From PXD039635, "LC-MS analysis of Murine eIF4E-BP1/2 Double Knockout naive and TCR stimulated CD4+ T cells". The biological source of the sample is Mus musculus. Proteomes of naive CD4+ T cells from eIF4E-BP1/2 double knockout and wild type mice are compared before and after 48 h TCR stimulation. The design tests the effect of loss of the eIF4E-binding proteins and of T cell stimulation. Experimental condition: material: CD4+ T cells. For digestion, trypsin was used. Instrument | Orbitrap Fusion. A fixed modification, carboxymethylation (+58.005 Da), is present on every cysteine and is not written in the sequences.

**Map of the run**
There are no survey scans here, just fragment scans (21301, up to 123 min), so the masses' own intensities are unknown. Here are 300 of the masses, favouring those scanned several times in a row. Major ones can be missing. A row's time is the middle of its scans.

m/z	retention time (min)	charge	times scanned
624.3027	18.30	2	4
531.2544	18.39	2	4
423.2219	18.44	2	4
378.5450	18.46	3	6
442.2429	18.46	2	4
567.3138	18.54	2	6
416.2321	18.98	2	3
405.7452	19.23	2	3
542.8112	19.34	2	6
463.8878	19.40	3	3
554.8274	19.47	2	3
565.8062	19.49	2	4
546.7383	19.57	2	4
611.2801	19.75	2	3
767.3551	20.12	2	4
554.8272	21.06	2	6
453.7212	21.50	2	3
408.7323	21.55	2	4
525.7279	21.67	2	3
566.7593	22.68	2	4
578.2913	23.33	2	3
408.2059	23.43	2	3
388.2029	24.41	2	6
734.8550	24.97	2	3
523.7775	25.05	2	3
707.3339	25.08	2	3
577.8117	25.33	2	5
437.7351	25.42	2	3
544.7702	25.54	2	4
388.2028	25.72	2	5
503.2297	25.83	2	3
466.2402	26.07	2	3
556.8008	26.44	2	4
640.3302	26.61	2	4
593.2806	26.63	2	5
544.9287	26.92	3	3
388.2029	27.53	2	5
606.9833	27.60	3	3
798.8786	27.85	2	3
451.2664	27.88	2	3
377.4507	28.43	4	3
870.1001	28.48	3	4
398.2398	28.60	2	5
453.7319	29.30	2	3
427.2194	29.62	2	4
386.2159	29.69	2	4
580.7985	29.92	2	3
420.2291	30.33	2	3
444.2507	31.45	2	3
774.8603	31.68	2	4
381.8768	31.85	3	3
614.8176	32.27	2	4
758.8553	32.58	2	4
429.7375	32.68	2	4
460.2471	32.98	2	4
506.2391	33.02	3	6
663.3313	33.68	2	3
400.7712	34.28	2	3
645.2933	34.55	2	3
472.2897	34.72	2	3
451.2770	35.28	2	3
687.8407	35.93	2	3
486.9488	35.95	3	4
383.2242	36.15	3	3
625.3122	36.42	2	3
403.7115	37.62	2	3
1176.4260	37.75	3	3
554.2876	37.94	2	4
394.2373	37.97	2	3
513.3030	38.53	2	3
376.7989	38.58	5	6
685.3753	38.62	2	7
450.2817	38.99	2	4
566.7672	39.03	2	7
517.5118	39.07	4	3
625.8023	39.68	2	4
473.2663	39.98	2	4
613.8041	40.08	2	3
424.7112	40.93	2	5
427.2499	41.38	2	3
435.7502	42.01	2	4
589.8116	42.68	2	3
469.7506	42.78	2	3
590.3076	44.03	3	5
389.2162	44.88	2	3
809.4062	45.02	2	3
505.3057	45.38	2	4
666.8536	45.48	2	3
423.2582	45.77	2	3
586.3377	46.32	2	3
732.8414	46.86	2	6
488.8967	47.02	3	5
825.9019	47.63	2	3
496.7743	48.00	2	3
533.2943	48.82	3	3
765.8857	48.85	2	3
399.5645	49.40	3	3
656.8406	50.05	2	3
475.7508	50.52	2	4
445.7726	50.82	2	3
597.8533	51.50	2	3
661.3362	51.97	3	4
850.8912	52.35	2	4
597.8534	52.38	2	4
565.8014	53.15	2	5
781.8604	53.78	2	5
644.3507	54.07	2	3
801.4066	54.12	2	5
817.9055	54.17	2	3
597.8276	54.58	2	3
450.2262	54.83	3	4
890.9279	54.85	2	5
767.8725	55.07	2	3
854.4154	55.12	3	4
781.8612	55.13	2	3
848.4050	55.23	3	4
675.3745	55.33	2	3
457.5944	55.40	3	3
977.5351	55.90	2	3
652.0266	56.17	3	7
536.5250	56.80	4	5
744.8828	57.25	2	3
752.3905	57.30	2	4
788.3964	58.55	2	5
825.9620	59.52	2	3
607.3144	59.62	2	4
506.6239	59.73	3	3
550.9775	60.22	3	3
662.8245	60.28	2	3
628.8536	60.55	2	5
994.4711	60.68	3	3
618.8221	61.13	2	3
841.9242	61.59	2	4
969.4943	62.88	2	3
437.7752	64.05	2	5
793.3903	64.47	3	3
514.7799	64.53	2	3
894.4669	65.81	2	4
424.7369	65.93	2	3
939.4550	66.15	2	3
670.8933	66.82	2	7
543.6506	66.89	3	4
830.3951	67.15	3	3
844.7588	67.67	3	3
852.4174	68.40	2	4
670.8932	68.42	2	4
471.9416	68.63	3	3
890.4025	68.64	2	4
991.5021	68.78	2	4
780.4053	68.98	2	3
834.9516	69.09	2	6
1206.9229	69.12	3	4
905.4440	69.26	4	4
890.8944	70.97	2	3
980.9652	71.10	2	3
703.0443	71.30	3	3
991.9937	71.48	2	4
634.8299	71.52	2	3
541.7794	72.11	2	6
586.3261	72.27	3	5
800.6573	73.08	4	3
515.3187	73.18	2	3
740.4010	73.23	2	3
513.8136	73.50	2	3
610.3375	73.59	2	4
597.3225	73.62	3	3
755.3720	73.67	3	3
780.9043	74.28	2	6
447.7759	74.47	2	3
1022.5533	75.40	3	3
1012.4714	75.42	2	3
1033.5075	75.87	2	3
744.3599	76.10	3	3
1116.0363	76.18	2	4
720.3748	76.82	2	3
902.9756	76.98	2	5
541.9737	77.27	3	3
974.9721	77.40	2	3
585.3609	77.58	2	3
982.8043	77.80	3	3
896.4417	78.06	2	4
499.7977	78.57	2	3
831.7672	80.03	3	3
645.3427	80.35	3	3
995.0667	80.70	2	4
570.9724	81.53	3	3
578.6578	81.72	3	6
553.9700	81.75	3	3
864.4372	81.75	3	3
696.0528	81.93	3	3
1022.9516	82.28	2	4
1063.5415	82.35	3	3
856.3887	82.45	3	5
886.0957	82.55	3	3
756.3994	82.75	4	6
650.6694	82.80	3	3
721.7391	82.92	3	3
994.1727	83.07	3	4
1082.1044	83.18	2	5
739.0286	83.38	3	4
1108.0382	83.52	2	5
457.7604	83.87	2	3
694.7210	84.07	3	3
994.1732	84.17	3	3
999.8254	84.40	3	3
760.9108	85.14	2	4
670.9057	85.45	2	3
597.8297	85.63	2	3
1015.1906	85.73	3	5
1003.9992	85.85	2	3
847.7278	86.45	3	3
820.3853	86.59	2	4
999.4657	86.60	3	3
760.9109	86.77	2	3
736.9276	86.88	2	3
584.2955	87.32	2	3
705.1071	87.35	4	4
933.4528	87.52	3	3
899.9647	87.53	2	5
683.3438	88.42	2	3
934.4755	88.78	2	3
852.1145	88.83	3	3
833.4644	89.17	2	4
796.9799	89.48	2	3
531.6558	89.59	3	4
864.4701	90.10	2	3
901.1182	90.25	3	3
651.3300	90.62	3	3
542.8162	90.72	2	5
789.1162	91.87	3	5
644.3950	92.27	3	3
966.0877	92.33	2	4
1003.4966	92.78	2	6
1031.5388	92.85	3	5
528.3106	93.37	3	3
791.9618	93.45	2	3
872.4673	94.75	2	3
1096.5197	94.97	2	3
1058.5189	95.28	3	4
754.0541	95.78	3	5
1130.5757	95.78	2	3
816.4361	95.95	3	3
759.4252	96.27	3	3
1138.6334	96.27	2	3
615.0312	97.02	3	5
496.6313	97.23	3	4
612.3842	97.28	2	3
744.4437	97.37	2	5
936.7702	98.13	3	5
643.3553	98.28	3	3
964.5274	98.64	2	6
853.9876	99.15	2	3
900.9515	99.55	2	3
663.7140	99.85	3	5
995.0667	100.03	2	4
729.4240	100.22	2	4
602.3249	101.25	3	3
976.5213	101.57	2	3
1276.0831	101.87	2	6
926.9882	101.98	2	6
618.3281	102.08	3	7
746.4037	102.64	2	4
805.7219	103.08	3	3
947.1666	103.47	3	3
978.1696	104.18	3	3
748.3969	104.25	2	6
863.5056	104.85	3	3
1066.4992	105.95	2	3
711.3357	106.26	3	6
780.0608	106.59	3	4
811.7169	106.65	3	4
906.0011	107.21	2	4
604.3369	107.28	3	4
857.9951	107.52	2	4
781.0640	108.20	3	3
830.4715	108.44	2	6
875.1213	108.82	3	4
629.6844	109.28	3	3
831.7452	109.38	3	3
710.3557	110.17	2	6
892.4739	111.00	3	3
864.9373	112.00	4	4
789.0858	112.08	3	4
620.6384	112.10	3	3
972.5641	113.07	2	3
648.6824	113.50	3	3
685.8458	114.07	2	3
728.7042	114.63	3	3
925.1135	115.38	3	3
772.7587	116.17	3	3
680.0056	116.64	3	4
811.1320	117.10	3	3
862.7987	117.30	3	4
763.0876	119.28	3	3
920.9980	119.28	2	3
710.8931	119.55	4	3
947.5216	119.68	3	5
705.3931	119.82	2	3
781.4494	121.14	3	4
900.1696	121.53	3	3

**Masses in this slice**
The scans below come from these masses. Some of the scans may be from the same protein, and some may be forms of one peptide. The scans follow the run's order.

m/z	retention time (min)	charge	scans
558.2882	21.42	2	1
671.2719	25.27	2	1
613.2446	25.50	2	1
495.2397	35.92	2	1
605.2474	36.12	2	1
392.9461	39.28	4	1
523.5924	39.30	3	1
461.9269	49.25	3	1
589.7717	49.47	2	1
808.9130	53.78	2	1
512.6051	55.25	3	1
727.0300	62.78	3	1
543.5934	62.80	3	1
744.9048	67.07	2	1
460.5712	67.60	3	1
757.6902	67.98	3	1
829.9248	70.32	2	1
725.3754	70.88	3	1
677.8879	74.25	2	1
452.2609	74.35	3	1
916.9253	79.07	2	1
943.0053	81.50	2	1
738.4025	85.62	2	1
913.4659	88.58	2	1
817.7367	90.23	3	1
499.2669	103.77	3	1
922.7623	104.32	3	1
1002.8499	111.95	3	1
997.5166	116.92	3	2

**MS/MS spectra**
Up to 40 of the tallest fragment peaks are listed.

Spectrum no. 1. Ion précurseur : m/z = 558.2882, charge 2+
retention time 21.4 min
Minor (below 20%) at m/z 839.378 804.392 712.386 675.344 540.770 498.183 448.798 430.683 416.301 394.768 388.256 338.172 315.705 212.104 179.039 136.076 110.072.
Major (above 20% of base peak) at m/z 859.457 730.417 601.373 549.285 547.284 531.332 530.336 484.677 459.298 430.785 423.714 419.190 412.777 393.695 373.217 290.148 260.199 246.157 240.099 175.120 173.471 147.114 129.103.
Best match: QQEEAAAQLK (99%)
Source protein: Regulator of nonsense transcripts 2 (Upf2, A2AT37)
Explained peaks: 147.114 [y1+ +K]; 260.199 [y2+ +L]; 388.256 [y3+ +Q]; 459.298 [y4+ +A]; 530.336 [y5+ +A]; 601.373 [y6+ +A]; 730.417 [y7+ +E]; 859.457 [y8+ +E]; 129.103 [y1-H2O+]; 240.099 [b2-NH3+]; 498.183 [b4-NH3+]; 549.285 [parent-H2O++]

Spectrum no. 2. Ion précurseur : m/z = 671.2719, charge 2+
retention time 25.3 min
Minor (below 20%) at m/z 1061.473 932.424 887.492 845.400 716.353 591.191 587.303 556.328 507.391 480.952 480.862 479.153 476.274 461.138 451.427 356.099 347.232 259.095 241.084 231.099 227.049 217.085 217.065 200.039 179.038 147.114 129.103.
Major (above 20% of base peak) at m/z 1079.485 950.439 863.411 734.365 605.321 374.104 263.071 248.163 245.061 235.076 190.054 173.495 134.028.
Best match: CTESEEEEVTK (99%)
Source protein: Ubiquitin carboxyl-terminal hydrolase 14 (Usp14, Q9JMA1)
Explained peaks: 147.114 [y1+ +K]; 248.163 [y2+ +T]; 347.232 [y3+ +V]; 476.274 [y4+ +E]; 605.321 [y5+ +E]; 734.365 [y6+ +E]; 863.411 [y7+ +E]; 950.439 [y8+ +S]; 1079.485 [y9+ +E]; 263.071 [b2+ +CT]; 479.153 [b4+ +ES]; 129.103 [y1-H2O+]; 587.303 [y5-H2O+]; 716.353 [y6-H2O+]; 845.400 [y7-H2O+]; 932.424 [y8-H2O+]; 1061.473 [y9-H2O+]; 245.061 [b2-H2O+]; 374.104 [b3-H2O+]; 461.138 [b4-H2O+]; 134.028 [a1+]; 235.076 [a2+]; 217.085 [internal-ES]; 231.099 [internal-TE]; 241.084 [internal-EE-H2O]; 259.095 [internal-EE]

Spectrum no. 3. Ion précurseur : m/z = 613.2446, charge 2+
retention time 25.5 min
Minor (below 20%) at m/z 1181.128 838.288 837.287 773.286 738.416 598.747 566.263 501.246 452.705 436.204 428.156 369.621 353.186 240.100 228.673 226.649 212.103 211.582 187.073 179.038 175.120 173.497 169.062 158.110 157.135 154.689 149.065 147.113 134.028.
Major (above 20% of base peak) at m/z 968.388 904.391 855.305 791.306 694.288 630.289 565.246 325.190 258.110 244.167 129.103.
Best match: EGALCEENM[Oxidation]R (99%)
Source protein: Elongation factor 2 (Eef2, P58252)
Explained peaks: 175.120 [y1+ +R]; 436.204 [y3+ +NM[Oxidation]]; 565.246 [y4+ +E]; 694.288 [y5+ +E]; 855.305 [y6+ +C]; 428.156 [y6++]; 968.388 [y7+ +L]; 187.073 [b2+ +EG]; 258.110 [b3+ +A]; 501.246 [y4-CH4SO+]; 630.289 [y5-CH4SO+]; 791.306 [y6-CH4SO+]; 837.287 [y6-H2O+]; 838.288 [y6-NH3+]; 904.391 [y7-CH4SO+]; 169.062 [b2-H2O+]; 240.100 [b3-H2O+]; 353.186 [b4-H2O+]

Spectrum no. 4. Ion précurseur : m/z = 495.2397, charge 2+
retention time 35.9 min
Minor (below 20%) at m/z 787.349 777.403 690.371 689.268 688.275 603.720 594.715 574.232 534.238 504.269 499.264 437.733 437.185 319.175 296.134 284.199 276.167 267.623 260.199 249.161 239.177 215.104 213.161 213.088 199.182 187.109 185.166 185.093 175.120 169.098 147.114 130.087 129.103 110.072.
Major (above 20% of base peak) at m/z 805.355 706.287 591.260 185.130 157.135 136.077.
Best match: ALVDGPCTR (99%)
Source protein: Large ribosomal subunit protein eL14 (Rpl14, Q9CR57)
Explained peaks: 175.120 [y1+ +R]; 276.167 [y2+ +T]; 437.185 [y3+ +C]; 534.238 [y4+ +P]; 267.623 [y4++]; 591.260 [y5+ +G]; 296.134 [y5++]; 706.287 [y6+ +D]; 805.355 [y7+ +V]; 185.130 [b2+ +AL]; 284.199 [b3+ +V]; 574.232 [y5-NH3+]; 688.275 [y6-H2O+]; 787.349 [y7-H2O+]; 157.135 [a2+]; 185.166 [internal-LV-CO]; 187.109 [internal-VD-CO]; 213.161 [internal-LV]; 215.104 [internal-VD]

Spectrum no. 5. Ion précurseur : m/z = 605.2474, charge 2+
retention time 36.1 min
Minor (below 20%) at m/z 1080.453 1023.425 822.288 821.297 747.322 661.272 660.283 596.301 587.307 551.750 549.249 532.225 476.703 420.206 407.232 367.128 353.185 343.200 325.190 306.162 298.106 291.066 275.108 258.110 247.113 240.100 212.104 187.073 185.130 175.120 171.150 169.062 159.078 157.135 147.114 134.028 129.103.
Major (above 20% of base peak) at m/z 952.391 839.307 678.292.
Against scan 3, this peptide measures about 15.99 Da lighter. Shared peaks include that scan's b2+, b3+ and y1+. Shifted by that mass: scan 3's y3+ to 420.206, y4+ to 549.249, y5+ to 678.292, y6+ to 839.307, y7+ to 952.391.
Best match: EGALCEENMR (99%)
Source protein: Elongation factor 2 (Eef2, P58252)
Explained peaks: 175.120 [y1+ +R]; 306.162 [y2+ +M]; 420.206 [y3+ +N]; 549.249 [y4+ +E]; 678.292 [y5+ +E]; 839.307 [y6+ +C]; 952.391 [y7+ +L]; 476.703 [y7++]; 1023.425 [y8+ +A]; 1080.453 [y9+ +G]; 187.073 [b2+ +EG]; 258.110 [b3+ +A]; 532.225 [y4-NH3+]; 660.283 [y5-H2O+]; 661.272 [y5-NH3+]; 821.297 [y6-H2O+]; 822.288 [y6-NH3+]; 169.062 [b2-H2O+]; 240.100 [b3-H2O+]; 353.185 [b4-H2O+]; 159.078 [a2+]; 157.135 [internal-AL-CO]; 185.130 [internal-AL]; 247.113 [internal-LC-CO]; 275.108 [internal-LC]; 291.066 [internal-CE]

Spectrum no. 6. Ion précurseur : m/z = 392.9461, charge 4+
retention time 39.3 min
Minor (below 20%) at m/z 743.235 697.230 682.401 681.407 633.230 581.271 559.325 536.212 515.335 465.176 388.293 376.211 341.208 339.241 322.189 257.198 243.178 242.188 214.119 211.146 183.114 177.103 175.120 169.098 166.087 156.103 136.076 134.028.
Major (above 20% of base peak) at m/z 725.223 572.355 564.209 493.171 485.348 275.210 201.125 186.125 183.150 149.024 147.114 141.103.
Best match: DLEEDHACIPIKK (90%)
Source protein: Elongation factor 2 (Eef2, P58252)
Explained peaks: 147.114 [y1+ +K]; 275.210 [y2+ +K]; 388.293 [y3+ +I]; 485.348 [y4+ +P]; 243.178 [y4++]; 257.198 [y2-H2O+]; 201.125 [a2+]; 339.241 [internal-PIK]

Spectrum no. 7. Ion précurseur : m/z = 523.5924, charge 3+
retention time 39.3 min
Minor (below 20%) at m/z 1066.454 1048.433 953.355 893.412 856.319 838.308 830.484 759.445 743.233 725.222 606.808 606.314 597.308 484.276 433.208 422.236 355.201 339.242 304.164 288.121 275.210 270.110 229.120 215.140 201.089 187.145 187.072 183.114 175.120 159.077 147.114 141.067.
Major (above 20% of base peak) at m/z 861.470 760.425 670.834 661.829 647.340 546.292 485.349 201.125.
Same neutral mass as scan 6, in a different charge state and at about the same time. Recurring here: scan 6's y1+, y2+ and y4+.
Best match: DLEEDHACIPIKK (99%)
Source protein: Elongation factor 2 (Eef2, P58252)
Explained peaks: 147.114 [y1+ +K]; 275.210 [y2+ +K]; 485.349 [y4+ +PI]; 759.445 [y6+ +CI]; 830.484 [y7+ +A]; 484.276 [y8++ +H]; 606.314 [y10++ +ED]; 670.834 [y11++ +E]; 229.120 [b2+ +DL]; 597.308 [y10-H2O++]; 661.829 [y11-H2O++]; 201.125 [a2+]; 339.242 [internal-PIK]
Likely also present: ADTLTLEER/2 at m/z 524.27, with 175.120 [y1+]; 187.072 [b2+]; 288.121 [b3+]; 304.164 [y2+]; 433.208 [y3+]; 546.292 [y4+]; 647.340 [y5+]; 760.425 [y6+]; 861.470 [y7+]

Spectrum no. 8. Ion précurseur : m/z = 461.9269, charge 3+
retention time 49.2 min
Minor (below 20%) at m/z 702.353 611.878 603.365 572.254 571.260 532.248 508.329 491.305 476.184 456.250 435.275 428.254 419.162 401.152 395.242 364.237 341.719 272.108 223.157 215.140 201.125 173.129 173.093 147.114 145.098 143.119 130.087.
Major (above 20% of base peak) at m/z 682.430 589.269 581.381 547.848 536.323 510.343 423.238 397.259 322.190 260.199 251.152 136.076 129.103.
Best match: CKELGITALHIK (99%)
Source protein: Small ribosomal subunit protein uS11 (Rps14, P62264)
Explained peaks: 147.114 [y1+ +K]; 260.199 [y2+ +I]; 397.259 [y3+ +H]; 510.343 [y4+ +L]; 581.381 [y5+ +A]; 682.430 [y6+ +T]; 341.719 [y6++]; 611.878 [y11++]; 419.162 [b3+ +CKE]; 532.248 [b4+ +L]; 589.269 [b5+ +G]; 702.353 [b6+ +I]; 129.103 [y1-H2O+]; 130.087 [y1-NH3+]; 603.365 [y11-NH3++]; 272.108 [b2-H2O+]; 401.152 [b3-H2O+]; 571.260 [b5-H2O+]; 456.250 [parent-NH3+++]; 145.098 [internal-TA-CO]; 173.093 [internal-TA]; 215.140 [internal-IT]; 223.157 [internal-LH-CO]; 251.152 [internal-LH]; 322.190 [internal-ALH]; 364.237 [internal-LHI]; 423.238 [internal-TALH]; 428.254 [internal-KELG]; 435.275 [internal-ALHI]

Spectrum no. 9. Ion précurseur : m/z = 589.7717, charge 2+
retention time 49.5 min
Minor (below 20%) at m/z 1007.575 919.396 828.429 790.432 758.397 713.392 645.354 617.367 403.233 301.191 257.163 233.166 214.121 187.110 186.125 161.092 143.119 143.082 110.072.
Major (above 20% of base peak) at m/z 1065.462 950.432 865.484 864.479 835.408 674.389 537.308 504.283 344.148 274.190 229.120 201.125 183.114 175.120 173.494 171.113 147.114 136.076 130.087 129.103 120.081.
Best match: LDDCGLTEVR (99%)
Source protein: Ribonuclease inhibitor (Rnh1, Q91VI7)
Explained peaks: 175.120 [y1+ +R]; 274.190 [y2+ +V]; 403.233 [y3+ +E]; 504.283 [y4+ +T]; 617.367 [y5+ +L]; 674.389 [y6+ +G]; 835.408 [y7+ +C]; 950.432 [y8+ +D]; 1065.462 [y9+ +D]; 229.120 [b2+ +LD]; 344.148 [b3+ +D]; 257.163 [y2-NH3+]; 201.125 [a2+]; 143.119 [internal-GL-CO]; 171.113 [internal-GL]

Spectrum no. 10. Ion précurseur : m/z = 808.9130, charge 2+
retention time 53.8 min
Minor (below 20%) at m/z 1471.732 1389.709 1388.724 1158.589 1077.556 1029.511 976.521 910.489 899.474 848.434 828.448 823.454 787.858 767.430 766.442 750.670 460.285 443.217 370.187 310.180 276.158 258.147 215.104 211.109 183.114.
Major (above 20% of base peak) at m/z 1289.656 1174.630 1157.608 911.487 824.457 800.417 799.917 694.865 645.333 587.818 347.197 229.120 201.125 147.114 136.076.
Best match: EVVDPTKCNLLAEK (99%)
Source protein: Alpha-2-HS-glycoprotein (AHSG, P12763, Bos taurus), a common contaminant
Explained peaks: 147.114 [y1+ +K]; 276.158 [y2+ +E]; 347.197 [y3+ +A]; 460.285 [y4+ +L]; 848.434 [y7+ +CNL]; 976.521 [y8+ +K]; 1077.556 [y9+ +T]; 1174.630 [y10+ +P]; 587.818 [y10++]; 1289.656 [y11+ +D]; 645.333 [y11++]; 1388.724 [y12+ +V]; 694.865 [y12++]; 229.120 [b2+ +EV]; 443.217 [b4+ +VD]; 258.147 [y2-H2O+]; 1157.608 [y10-NH3+]; 211.109 [b2-H2O+]; 310.180 [b3-H2O+]; 201.125 [a2+]; 799.917 [parent-H2O++]; 800.417 [parent-NH3++]; 215.104 [internal-VD]

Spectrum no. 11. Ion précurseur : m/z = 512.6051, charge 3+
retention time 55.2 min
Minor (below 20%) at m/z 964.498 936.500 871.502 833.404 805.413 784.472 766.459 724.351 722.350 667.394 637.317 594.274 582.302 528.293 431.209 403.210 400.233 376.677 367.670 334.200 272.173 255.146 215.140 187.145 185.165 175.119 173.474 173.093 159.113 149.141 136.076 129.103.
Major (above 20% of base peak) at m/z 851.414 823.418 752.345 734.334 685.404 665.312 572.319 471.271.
Best match: RCLYASVLTAQPR (99%)
Source protein: Elongation factor 2 (Eef2, P58252)
Explained peaks: 175.119 [y1+ +R]; 272.173 [y2+ +P]; 400.233 [y3+ +Q]; 471.271 [y4+ +A]; 572.319 [y5+ +T]; 685.404 [y6+ +L]; 784.472 [y7+ +V]; 871.502 [y8+ +S]; 431.209 [b3+ +RCL]; 594.274 [b4+ +Y]; 665.312 [b5+ +A]; 752.345 [b6+ +S]; 376.677 [b6++]; 851.414 [b7+ +V]; 964.498 [b8+ +L]; 255.146 [y2-NH3+]; 667.394 [y6-H2O+]; 334.200 [y6-H2O++]; 766.459 [y7-H2O+]; 734.334 [b6-H2O+]; 367.670 [b6-H2O++]; 833.404 [b7-H2O+]; 403.210 [a3+]; 637.317 [a5+]; 724.351 [a6+]; 823.418 [a7+]; 936.500 [a8+]; 173.093 [internal-TA]; 187.145 [internal-LT-CO]; 215.140 [internal-LT]; 136.076 [immonium Y]

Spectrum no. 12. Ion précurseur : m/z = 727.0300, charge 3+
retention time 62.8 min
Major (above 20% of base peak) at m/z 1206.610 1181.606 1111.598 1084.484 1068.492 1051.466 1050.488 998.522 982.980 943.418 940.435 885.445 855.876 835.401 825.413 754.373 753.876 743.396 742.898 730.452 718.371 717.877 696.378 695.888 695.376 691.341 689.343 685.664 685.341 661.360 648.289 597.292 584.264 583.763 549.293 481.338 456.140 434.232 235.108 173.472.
Best match: KSSVPAEEGLIQDEFSESVK (90%)
Source protein: Leucyl-cystinyl aminopeptidase (Lnpep, Q8C129)
Explained peaks: 549.293 [y5+]; 825.413 [y7+ +EF]; 940.435 [y8+ +D]; 1068.492 [y9+ +Q]; 885.445 [b9+]; 998.522 [b10+ +L]; 1111.598 [b11+ +I]; 1050.488 [y9-H2O+]; 1051.466 [y9-NH3+]; 597.292 [internal-PAEEGL]

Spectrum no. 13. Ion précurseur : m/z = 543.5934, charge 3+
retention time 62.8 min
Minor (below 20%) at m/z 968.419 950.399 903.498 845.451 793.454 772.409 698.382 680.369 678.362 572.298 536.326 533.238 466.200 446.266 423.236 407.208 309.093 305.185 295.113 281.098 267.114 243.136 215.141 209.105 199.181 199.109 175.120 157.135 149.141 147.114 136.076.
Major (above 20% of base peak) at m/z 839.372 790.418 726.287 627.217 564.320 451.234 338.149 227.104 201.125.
Best match: AHEILPELVCCSAK (99%)
Source protein: T-complex protein 1 subunit theta (Cct8, P42932)
Explained peaks: 147.114 [y1+ +K]; 305.185 [y3+ +SA]; 466.200 [y4+ +C]; 627.217 [y5+ +C]; 726.287 [y6+ +V]; 839.372 [y7+ +L]; 968.419 [y8+ +E]; 533.238 [y9++ +P]; 209.105 [b2+ +AH]; 338.149 [b3+ +E]; 451.234 [b4+ +I]; 564.320 [b5+ +L]; 790.418 [b7+ +PE]; 903.498 [b8+ +L]; 201.125 [y2-NH3+]; 950.399 [y8-H2O+]; 772.409 [b7-H2O+]; 423.236 [a4+]; 536.326 [a5+]; 199.109 [internal-PE-CO]; 215.141 [internal-EI-CO]; 227.104 [internal-PE]; 243.136 [internal-EI]; 267.114 [internal-HE]

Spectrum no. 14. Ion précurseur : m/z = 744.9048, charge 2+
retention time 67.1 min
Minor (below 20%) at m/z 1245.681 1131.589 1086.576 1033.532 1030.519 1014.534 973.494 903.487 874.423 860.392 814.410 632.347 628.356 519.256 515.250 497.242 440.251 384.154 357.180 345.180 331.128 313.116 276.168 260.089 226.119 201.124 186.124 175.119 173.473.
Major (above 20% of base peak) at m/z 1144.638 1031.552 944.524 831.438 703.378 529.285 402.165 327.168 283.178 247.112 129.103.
Best match: GSVTISLQALQDTR (99%)
Source protein: Leucyl-cystinyl aminopeptidase (Lnpep, Q8C129)
Explained peaks: 175.119 [y1+ +R]; 276.168 [y2+ +T]; 519.256 [y4+ +QD]; 632.347 [y5+ +L]; 703.378 [y6+ +A]; 831.438 [y7+ +Q]; 944.524 [y8+ +L]; 1031.552 [y9+ +S]; 1144.638 [y10+ +I]; 1245.681 [y11+ +T]; 345.180 [b4+]; 814.410 [y7-NH3+]; 1014.534 [y9-NH3+]; 226.119 [b3-H2O+]; 327.168 [b4-H2O+]; 440.251 [b5-H2O+]; 201.124 [internal-VT]; 357.180 [internal-LQD]

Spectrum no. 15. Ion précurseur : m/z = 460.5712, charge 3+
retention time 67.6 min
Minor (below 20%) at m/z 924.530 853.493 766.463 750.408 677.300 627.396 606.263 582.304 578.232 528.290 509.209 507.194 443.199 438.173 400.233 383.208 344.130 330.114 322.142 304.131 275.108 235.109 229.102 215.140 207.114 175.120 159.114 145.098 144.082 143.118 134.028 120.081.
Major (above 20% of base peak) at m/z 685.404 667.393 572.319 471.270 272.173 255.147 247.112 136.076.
Compared with scan 11, this peptide measures about 156.10 Da lighter. Recurring here: scan 11's y1+, y2+, y3+, y4+, y5+ and y6+. Moved by the same mass: scan 11's b3+ to 275.108 (b2+ here), b4+ to 438.173 (b3+ here), b5+ to 509.209 (b4+ here).
Best match: CLYASVLTAQPR (99%)
Source protein: Elongation factor 2 (Eef2, P58252)
Explained peaks: 175.120 [y1+ +R]; 272.173 [y2+ +P]; 400.233 [y3+ +Q]; 471.270 [y4+ +A]; 572.319 [y5+ +T]; 685.404 [y6+ +L]; 275.108 [b2+ +CL]; 438.173 [b3+ +Y]; 509.209 [b4+ +A]; 255.147 [y2-NH3+]; 383.208 [y3-NH3+]; 667.393 [y6-H2O+]; 766.463 [y7-H2O+]; 853.493 [y8-H2O+]; 924.530 [y9-H2O+]; 578.232 [b5-H2O+]; 677.300 [b6-H2O+]; 134.028 [a1+]; 247.112 [a2+]; 207.114 [internal-YA-CO]; 215.140 [internal-LT]; 235.109 [internal-YA]; 304.131 [internal-YAS-H2O]; 322.142 [internal-YAS]; 136.076 [immonium Y]

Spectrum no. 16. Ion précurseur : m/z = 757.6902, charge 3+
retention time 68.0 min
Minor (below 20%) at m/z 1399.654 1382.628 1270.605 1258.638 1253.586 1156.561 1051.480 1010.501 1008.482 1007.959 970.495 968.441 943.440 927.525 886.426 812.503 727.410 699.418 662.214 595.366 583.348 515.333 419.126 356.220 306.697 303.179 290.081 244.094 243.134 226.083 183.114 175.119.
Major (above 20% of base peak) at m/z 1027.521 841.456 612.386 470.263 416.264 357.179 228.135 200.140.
Best match: NIELICQENEGENDPVLQR (99%)
Source protein: Microtubule-associated protein RP/EB family member 1 (Mapre1, Q61166)
Explained peaks: 175.119 [y1+ +R]; 303.179 [y2+ +Q]; 416.264 [y3+ +L]; 515.333 [y4+ +V]; 612.386 [y5+ +P]; 306.697 [y5++]; 727.410 [y6+ +D]; 841.456 [y7+ +N]; 970.495 [y8+ +E]; 1027.521 [y9+ +G]; 1156.561 [y10+ +E]; 1270.605 [y11+ +N]; 1399.654 [y12+ +E]; 228.135 [b2+ +NI]; 357.179 [b3+ +E]; 470.263 [b4+ +L]; 583.348 [b5+ +I]; 1010.501 [y9-NH3+]; 1253.586 [y11-NH3+]; 1382.628 [y12-NH3+]; 200.140 [a2+]; 226.083 [internal-EN-H2O]; 243.134 [internal-IE]; 244.094 [internal-EN]; 290.081 [internal-CQ]; 356.220 [internal-IEL]; 419.126 [internal-CQE]

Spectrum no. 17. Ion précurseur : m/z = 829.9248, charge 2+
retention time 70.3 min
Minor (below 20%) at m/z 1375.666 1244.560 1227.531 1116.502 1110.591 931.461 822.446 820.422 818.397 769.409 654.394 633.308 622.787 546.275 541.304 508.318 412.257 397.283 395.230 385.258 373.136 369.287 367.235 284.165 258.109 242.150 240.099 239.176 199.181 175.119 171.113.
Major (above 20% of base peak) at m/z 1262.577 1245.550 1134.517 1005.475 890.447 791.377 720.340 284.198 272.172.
Best match: LGLIQEDVASSCIPR (99%)
Source protein: Serine/arginine repetitive matrix protein 2 (Srrm2, Q8BTI8)
Explained peaks: 175.119 [y1+ +R]; 272.172 [y2+ +P]; 385.258 [y3+ +I]; 546.275 [y4+ +C]; 633.308 [y5+ +S]; 720.340 [y6+ +S]; 791.377 [y7+ +A]; 890.447 [y8+ +V]; 1005.475 [y9+ +D]; 1134.517 [y10+ +E]; 1262.577 [y11+ +Q]; 1375.666 [y12+ +I]; 171.113 [b2+ +LG]; 284.198 [b3+ +L]; 397.283 [b4+ +I]; 769.409 [b7+ +QED]; 1116.502 [y10-H2O+]; 1244.560 [y11-H2O+]; 1245.550 [y11-NH3+]; 622.787 [y11-H2O++]; 508.318 [b5-NH3+]; 369.287 [a4+]; 240.099 [internal-QE-H2O]; 242.150 [internal-IQ]; 258.109 [internal-QE]; 373.136 [internal-QED]; 412.257 [internal-GLIQ]

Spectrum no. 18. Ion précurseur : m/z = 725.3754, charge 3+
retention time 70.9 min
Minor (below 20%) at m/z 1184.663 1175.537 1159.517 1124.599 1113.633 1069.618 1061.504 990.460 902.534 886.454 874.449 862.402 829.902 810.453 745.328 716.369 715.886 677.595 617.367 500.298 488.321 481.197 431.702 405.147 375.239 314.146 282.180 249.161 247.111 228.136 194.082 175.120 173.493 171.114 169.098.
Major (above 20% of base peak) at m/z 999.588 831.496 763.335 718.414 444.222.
Best match: CKDISSAVQANPALTELSLR (99%)
Source protein: Ribonuclease inhibitor (Rnh1, Q91VI7)
Explained peaks: 175.120 [y1+ +R]; 375.239 [y3+ +SL]; 488.321 [y4+ +L]; 617.367 [y5+ +E]; 718.414 [y6+ +T]; 831.496 [y7+ +L]; 902.534 [y8+ +A]; 999.588 [y9+ +P]; 500.298 [y9++]; 1113.633 [y10+ +N]; 1184.663 [y11+ +A]; 405.147 [b3+ +CKD]; 763.335 [b7+]; 862.402 [b8+ +V]; 431.702 [b8++]; 990.460 [b9+ +Q]; 1061.504 [b10+ +A]; 1175.537 [b11+ +N]; 745.328 [b7-H2O+]; 169.098 [internal-PA]; 171.114 [internal-AV]; 228.136 [internal-VQ]; 282.180 [internal-PAL]; 314.146 [internal-QAN]

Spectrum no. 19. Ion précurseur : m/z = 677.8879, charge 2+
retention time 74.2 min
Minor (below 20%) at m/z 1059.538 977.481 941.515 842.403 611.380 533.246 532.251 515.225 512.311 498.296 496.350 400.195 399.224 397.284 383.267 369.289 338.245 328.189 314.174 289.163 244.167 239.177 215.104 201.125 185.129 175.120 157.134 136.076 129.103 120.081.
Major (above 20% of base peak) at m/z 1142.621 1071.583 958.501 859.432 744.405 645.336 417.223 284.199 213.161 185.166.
Best match: LVAIVDVIDQNR (99%)
Source protein: Large ribosomal subunit protein eL14 (Rpl14, Q9CR57)
Explained peaks: 175.120 [y1+ +R]; 289.163 [y2+ +N]; 417.223 [y3+ +Q]; 532.251 [y4+ +D]; 645.336 [y5+ +I]; 744.405 [y6+ +V]; 859.432 [y7+ +D]; 958.501 [y8+ +V]; 1071.583 [y9+ +I]; 1142.621 [y10+ +A]; 213.161 [b2+ +LV]; 284.199 [b3+ +A]; 397.284 [b4+ +I]; 496.350 [b5+ +V]; 611.380 [b6+ +D]; 400.195 [y3-NH3+]; 515.225 [y4-NH3+]; 842.403 [y7-NH3+]; 185.166 [a2+]; 369.289 [a4+]; 157.134 [internal-AI-CO]; 185.129 [internal-AI]; 215.104 [internal-VD]; 314.174 [internal-VDV]; 328.189 [internal-IVD]; 383.267 [internal-VAIV]; 399.224 [internal-AIVD]

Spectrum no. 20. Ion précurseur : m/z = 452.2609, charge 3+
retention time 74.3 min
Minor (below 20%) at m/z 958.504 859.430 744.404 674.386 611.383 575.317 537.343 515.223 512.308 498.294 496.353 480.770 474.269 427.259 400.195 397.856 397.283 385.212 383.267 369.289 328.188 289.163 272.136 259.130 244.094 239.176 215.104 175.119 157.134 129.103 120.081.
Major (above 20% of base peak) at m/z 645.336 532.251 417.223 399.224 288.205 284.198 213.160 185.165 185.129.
Same neutral mass as scan 19, at another charge and at about the same time. Recurring here: scan 19's y1+, y2+, y3+, y4+, y5+, y6+, y7+ and y8+.
Best match: LVAIVDVIDQNR (99%)
Source protein: Large ribosomal subunit protein eL14 (Rpl14, Q9CR57)
Explained peaks: 175.119 [y1+ +R]; 289.163 [y2+ +N]; 417.223 [y3+ +Q]; 532.251 [y4+ +D]; 645.336 [y5+ +I]; 744.404 [y6+ +V]; 859.430 [y7+ +D]; 958.504 [y8+ +V]; 213.160 [b2+ +LV]; 284.198 [b3+ +A]; 397.283 [b4+ +I]; 496.353 [b5+ +V]; 611.383 [b6+ +D]; 272.136 [y2-NH3+]; 400.195 [y3-NH3+]; 515.223 [y4-NH3+]; 185.165 [a2+]; 369.289 [a4+]; 157.134 [internal-AI-CO]; 185.129 [internal-AI]; 215.104 [internal-VD]; 244.094 [internal-DQ]; 328.188 [internal-IVD]; 383.267 [internal-VAIV]; 399.224 [internal-AIVD]; 427.259 [internal-IVDV]

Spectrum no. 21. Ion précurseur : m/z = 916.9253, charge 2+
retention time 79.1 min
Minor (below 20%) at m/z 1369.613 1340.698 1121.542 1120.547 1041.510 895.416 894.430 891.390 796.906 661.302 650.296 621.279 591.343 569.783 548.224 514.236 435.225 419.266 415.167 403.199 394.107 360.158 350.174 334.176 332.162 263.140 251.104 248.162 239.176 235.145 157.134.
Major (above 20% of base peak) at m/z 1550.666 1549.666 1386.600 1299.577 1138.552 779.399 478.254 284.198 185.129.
Best match: IAVYSCPFDGMITETK (99%)
Source protein: T-complex protein 1 subunit theta (Cct8, P42932)
Explained peaks: 248.162 [y2+ +TK]; 478.254 [y4+ +TE]; 591.343 [y5+ +I]; 779.399 [y7+ +GM]; 894.430 [y8+ +D]; 1041.510 [y9+ +F]; 1138.552 [y10+ +P]; 569.783 [y10++]; 1299.577 [y11+ +C]; 650.296 [y11++]; 1386.600 [y12+ +S]; 1549.666 [y13+ +Y]; 185.129 [b2+ +IA]; 284.198 [b3+ +V]; 1120.547 [y10-H2O+]; 1121.542 [y10-NH3+]; 157.134 [a2+]; 235.145 [internal-VY-CO]; 251.104 [internal-YS]; 263.140 [internal-VY]; 332.162 [internal-VYS-H2O]; 334.176 [internal-AVY]; 350.174 [internal-VYS]; 360.158 [internal-PFD]; 548.224 [internal-PFDGM]; 661.302 [internal-PFDGMI]; 1550.666 [y13+ isotope]

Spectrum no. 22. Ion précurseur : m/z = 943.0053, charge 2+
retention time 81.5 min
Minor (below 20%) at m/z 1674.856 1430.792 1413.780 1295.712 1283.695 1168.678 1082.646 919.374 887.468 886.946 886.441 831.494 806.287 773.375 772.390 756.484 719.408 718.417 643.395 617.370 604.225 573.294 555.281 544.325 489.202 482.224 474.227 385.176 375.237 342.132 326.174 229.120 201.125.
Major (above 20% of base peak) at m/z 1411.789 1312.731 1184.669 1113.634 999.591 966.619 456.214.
Compared with scan 18, this peptide measures about 289.11 Da lighter. Recurring here: that scan's y3+, y5+, y6+, y7+, y9+, y10+ and y11+. Moved by the same mass: scan 18's b7+ to 474.227 (b5+ here), b8+ to 573.294 (b6+ here), b10+ to 772.390 (b8+ here), b11+ to 886.441 (b9+ here).
Best match: DISSAVQANPALTELSLR (99%)
Source protein: Ribonuclease inhibitor (Rnh1, Q91VI7)
Explained peaks: 375.237 [y3+ +SLR]; 617.370 [y5+ +EL]; 718.417 [y6+ +T]; 831.494 [y7+ +L]; 999.591 [y9+ +PA]; 1113.634 [y10+ +N]; 1184.669 [y11+ +A]; 1312.731 [y12+ +Q]; 1411.789 [y13+ +V]; 229.120 [b2+ +DI]; 474.227 [b5+ +SSA]; 573.294 [b6+ +V]; 772.390 [b8+ +QA]; 886.441 [b9+ +N]; 1295.712 [y12-NH3+]; 385.176 [b4-H2O+]; 456.214 [b5-H2O+]; 555.281 [b6-H2O+]; 201.125 [a2+]

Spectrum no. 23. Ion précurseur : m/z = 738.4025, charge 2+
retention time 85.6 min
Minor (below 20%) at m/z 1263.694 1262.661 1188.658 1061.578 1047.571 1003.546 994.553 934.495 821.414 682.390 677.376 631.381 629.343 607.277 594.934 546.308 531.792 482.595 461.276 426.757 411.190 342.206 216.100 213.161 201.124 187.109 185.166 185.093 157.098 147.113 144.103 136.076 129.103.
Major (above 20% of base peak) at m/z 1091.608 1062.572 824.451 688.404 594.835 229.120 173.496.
Best match: LSSPPGLFGAFNIR (90%)
Source protein: Regulation of nuclear pre-mRNA domain-containing protein 2 (Rprd2, Q6NXI6)
Explained peaks: 677.376 [y6+]; 824.451 [y7+ +F]; 994.553 [y9+ +GL]; 1091.608 [y10+ +P]; 546.308 [y10++]; 1188.658 [y11+ +P]; 594.835 [y11++]; 201.124 [b2+ +LS]; 629.343 [y12-H2O++]
Likely also present: QLLAQQLGAESADSIGAVLNSK/3 at m/z 738.40, with 147.113 [y1+]; 461.276 [y4+]; 631.381 [y6+]; 682.390 [b6+]; 688.404 [y7+]; 1003.546 [y10+]

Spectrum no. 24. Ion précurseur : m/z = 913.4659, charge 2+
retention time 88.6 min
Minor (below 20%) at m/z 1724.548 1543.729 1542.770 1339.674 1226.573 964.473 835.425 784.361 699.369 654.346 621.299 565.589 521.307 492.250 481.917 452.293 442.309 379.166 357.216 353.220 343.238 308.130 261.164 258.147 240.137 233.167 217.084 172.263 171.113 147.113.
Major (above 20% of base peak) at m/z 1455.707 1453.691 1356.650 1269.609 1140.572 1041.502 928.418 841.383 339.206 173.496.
Best match: IGLSVSEVISGYEIACK (98%)
Source protein: T-complex protein 1 subunit theta (Cct8, P42932)
Explained peaks: 147.113 [y1+ +K]; 308.130 [y2+ +C]; 379.166 [y3+ +A]; 492.250 [y4+ +I]; 621.299 [y5+ +E]; 784.361 [y6+ +Y]; 841.383 [y7+ +G]; 928.418 [y8+ +S]; 1041.502 [y9+ +I]; 1140.572 [y10+ +V]; 1269.609 [y11+ +E]; 1356.650 [y12+ +S]; 1455.707 [y13+ +V]; 1542.770 [y14+ +S]; 171.113 [b2+ +IG]; 353.220 [b4-H2O+]; 452.293 [b5-H2O+]; 217.084 [internal-SE]; 240.137 [internal-GLS-H2O]; 258.147 [internal-GLS]; 357.216 [internal-GLSV]

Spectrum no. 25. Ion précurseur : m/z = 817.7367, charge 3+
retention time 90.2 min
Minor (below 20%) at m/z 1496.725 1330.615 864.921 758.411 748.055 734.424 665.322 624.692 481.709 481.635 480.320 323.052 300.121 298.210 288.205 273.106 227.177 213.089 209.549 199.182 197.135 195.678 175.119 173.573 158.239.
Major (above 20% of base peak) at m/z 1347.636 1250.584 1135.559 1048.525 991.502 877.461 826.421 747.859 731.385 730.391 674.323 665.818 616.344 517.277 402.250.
Best match: LIAQACVSIFPDSGNFNVDNIR (99%)
Source protein: T-complex protein 1 subunit theta (Cct8, P42932)
Explained peaks: 175.119 [y1+ +R]; 288.205 [y2+ +I]; 402.250 [y3+ +N]; 517.277 [y4+ +D]; 616.344 [y5+ +V]; 730.391 [y6+ +N]; 877.461 [y7+ +F]; 991.502 [y8+ +N]; 1048.525 [y9+ +G]; 1135.559 [y10+ +S]; 1250.584 [y11+ +D]; 1347.636 [y12+ +P]; 674.323 [y12++]; 747.859 [y13++ +F]; 227.177 [b2+ +LI]; 298.210 [b3+ +A]; 1330.615 [y12-NH3+]; 665.322 [y12-H2O++]; 665.818 [y12-NH3++]; 826.421 [b8-H2O+]; 199.182 [a2+]; 213.089 [internal-PD]; 300.121 [internal-PDS]

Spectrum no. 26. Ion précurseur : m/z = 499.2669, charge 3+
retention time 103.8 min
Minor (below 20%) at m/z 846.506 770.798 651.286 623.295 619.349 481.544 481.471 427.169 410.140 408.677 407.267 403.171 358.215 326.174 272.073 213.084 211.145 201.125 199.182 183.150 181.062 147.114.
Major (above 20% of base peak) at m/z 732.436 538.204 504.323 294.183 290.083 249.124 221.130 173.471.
Best match: TFCQLILDPIFK (99%)
Source protein: Elongation factor 2 (Eef2, P58252)
Explained peaks: 147.114 [y1+ +K]; 294.183 [y2+ +F]; 407.267 [y3+ +I]; 504.323 [y4+ +P]; 619.349 [y5+ +D]; 732.436 [y6+ +L]; 249.124 [b2+ +TF]; 410.140 [b3+ +C]; 538.204 [b4+ +Q]; 651.286 [b5+ +L]; 221.130 [a2+]; 183.150 [internal-PI-CO]; 211.145 [internal-PI]; 290.083 [internal-CQ]; 326.174 [internal-LDP]; 358.215 [internal-PIF]; 403.171 [internal-CQL]

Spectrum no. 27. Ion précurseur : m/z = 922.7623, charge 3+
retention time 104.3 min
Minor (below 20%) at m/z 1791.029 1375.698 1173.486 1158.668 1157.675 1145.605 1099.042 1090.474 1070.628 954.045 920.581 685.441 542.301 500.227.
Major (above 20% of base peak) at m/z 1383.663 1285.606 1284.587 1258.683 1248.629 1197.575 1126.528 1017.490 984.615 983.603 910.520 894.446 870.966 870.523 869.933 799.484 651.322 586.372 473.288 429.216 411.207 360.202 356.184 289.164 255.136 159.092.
Best match: ELWLGDCDVTNSGCSSLANVLLANR (99%)
Source protein: Ribonuclease inhibitor (Rnh1, Q91VI7)
Explained peaks: 289.164 [y2+ +NR]; 360.202 [y3+ +A]; 473.288 [y4+ +L]; 586.372 [y5+ +L]; 685.441 [y6+ +V]; 799.484 [y7+ +N]; 870.523 [y8+ +A]; 983.603 [y9+ +L]; 1157.675 [y11+ +SS]; 1375.698 [y13+ +GC]; 429.216 [b3+ +ELW]; 542.301 [b4+ +L]; 411.207 [b3-H2O+]; 159.092 [immonium W]; 1158.668 [y11+ isotope]

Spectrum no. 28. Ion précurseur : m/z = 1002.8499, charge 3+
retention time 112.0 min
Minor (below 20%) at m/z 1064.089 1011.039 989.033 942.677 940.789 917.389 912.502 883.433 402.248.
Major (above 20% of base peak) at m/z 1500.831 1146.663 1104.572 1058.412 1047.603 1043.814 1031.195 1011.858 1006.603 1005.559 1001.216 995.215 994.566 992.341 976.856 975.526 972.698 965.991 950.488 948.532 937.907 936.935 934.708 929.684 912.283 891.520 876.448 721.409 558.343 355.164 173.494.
Best match: LM[Oxidation]EPIYLVEIQCPEQVVGGIYGVLNR (90%)
Source protein: Elongation factor 2 (Eef2, P58252)
Explained peaks: 402.248 [y3+ +LNR]; 558.343 [y5+ +GV]; 721.409 [y6+ +Y]; 891.520 [y8+ +GI]; 948.532 [y9+ +G]; 1047.603 [y10+ +V]; 1146.663 [y11+ +V]; 1500.831 [y14+ +PEQ]; 876.448 [b7+]; 975.526 [b8+ +V]; 1104.572 [b9+ +E]; 355.164 [internal-PEQ]

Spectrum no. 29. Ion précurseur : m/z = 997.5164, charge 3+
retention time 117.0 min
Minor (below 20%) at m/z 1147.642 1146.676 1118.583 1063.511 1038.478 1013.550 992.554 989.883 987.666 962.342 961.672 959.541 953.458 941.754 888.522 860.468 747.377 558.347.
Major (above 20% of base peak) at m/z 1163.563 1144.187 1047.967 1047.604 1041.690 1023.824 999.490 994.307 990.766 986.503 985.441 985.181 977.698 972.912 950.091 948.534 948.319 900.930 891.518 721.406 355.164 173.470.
Compared with scan 28, this peptide measures about 16.00 Da lighter. Recurring here: scan 28's y5+, y6+, y8+, y9+, y10+ and y11+. Moved by the same mass: scan 28's b8+ to 959.541.
Best match: LMEPIYLVEIQCPEQVVGGIYGVLNR (90%)
Source protein: Elongation factor 2 (Eef2, P58252)
Explained peaks: 558.347 [y5+]; 721.406 [y6+ +Y]; 891.518 [y8+ +GI]; 948.534 [y9+ +G]; 1047.604 [y10+ +V]; 1146.676 [y11+ +V]; 747.377 [b6+]; 860.468 [b7+ +L]; 959.541 [b8+ +V]; 355.164 [internal-PEQ]

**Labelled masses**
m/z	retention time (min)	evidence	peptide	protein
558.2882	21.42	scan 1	QQEEAAAQLK	Upf2
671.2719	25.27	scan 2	CTESEEEEVTK	Usp14
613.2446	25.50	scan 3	EGALCEENM[Oxidation]R	Eef2
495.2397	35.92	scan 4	ALVDGPCTR	Rpl14
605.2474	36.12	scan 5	EGALCEENMR	Eef2
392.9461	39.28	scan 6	DLEEDHACIPIKK	Eef2
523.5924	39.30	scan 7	DLEEDHACIPIKK	Eef2
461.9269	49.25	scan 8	CKELGITALHIK	Rps14
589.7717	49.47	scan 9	LDDCGLTEVR	Rnh1
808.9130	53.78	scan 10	EVVDPTKCNLLAEK	AHSG of Bos taurus, a contaminant
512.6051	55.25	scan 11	RCLYASVLTAQPR	Eef2
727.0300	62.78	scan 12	KSSVPAEEGLIQDEFSESVK	Lnpep
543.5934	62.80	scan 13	AHEILPELVCCSAK	Cct8
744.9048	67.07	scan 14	GSVTISLQALQDTR	Lnpep
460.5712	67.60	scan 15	CLYASVLTAQPR	Eef2
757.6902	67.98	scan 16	NIELICQENEGENDPVLQR	Mapre1
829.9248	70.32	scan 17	LGLIQEDVASSCIPR	Srrm2
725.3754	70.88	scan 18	CKDISSAVQANPALTELSLR	Rnh1
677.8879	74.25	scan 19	LVAIVDVIDQNR	Rpl14
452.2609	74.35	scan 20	LVAIVDVIDQNR	Rpl14
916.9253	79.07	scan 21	IAVYSCPFDGMITETK	Cct8
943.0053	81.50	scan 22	DISSAVQANPALTELSLR	Rnh1
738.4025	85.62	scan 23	LSSPPGLFGAFNIR	Rprd2
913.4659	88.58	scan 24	IGLSVSEVISGYEIACK	Cct8
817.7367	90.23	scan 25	LIAQACVSIFPDSGNFNVDNIR	Cct8
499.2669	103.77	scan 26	TFCQLILDPIFK	Eef2
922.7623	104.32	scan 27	ELWLGDCDVTNSGCSSLANVLLANR	Rnh1
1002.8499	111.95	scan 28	LM[Oxidation]EPIYLVEIQCPEQVVGGIYGVLNR	Eef2
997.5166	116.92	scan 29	LMEPIYLVEIQCPEQVVGGIYGVLNR	Eef2

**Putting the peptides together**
- Scans 3, 5, 6, 7, 11, 15, 26, 28 and 29: 6 peptides of Elongation factor 2 (Eef2, P58252). These scans cover residues 288-299, 560-572, 689-698 and 727-765 of its 858 residues.
- Scans 4, 19 and 20: 2 peptides of Large ribosomal subunit protein eL14 (Rpl14, Q9CR57). These scans cover residues 24-44 of its 217 residues.
- Scans 9, 18, 22 and 27: 4 peptides of Ribonuclease inhibitor (Rnh1, Q91VI7). These scans cover residues 30-59 and 369-393 of its 456 residues.
- Scans 12 and 14: 2 peptides of Leucyl-cystinyl aminopeptidase (Lnpep, Q8C129). These scans cover residues 192-205 and 334-353 of its 1025 residues.
- Scans 13, 21, 24 and 25: 4 peptides of T-complex protein 1 subunit theta (Cct8, P42932). These scans cover residues 121-137, 139-152, 182-203 and 239-254 of its 548 residues.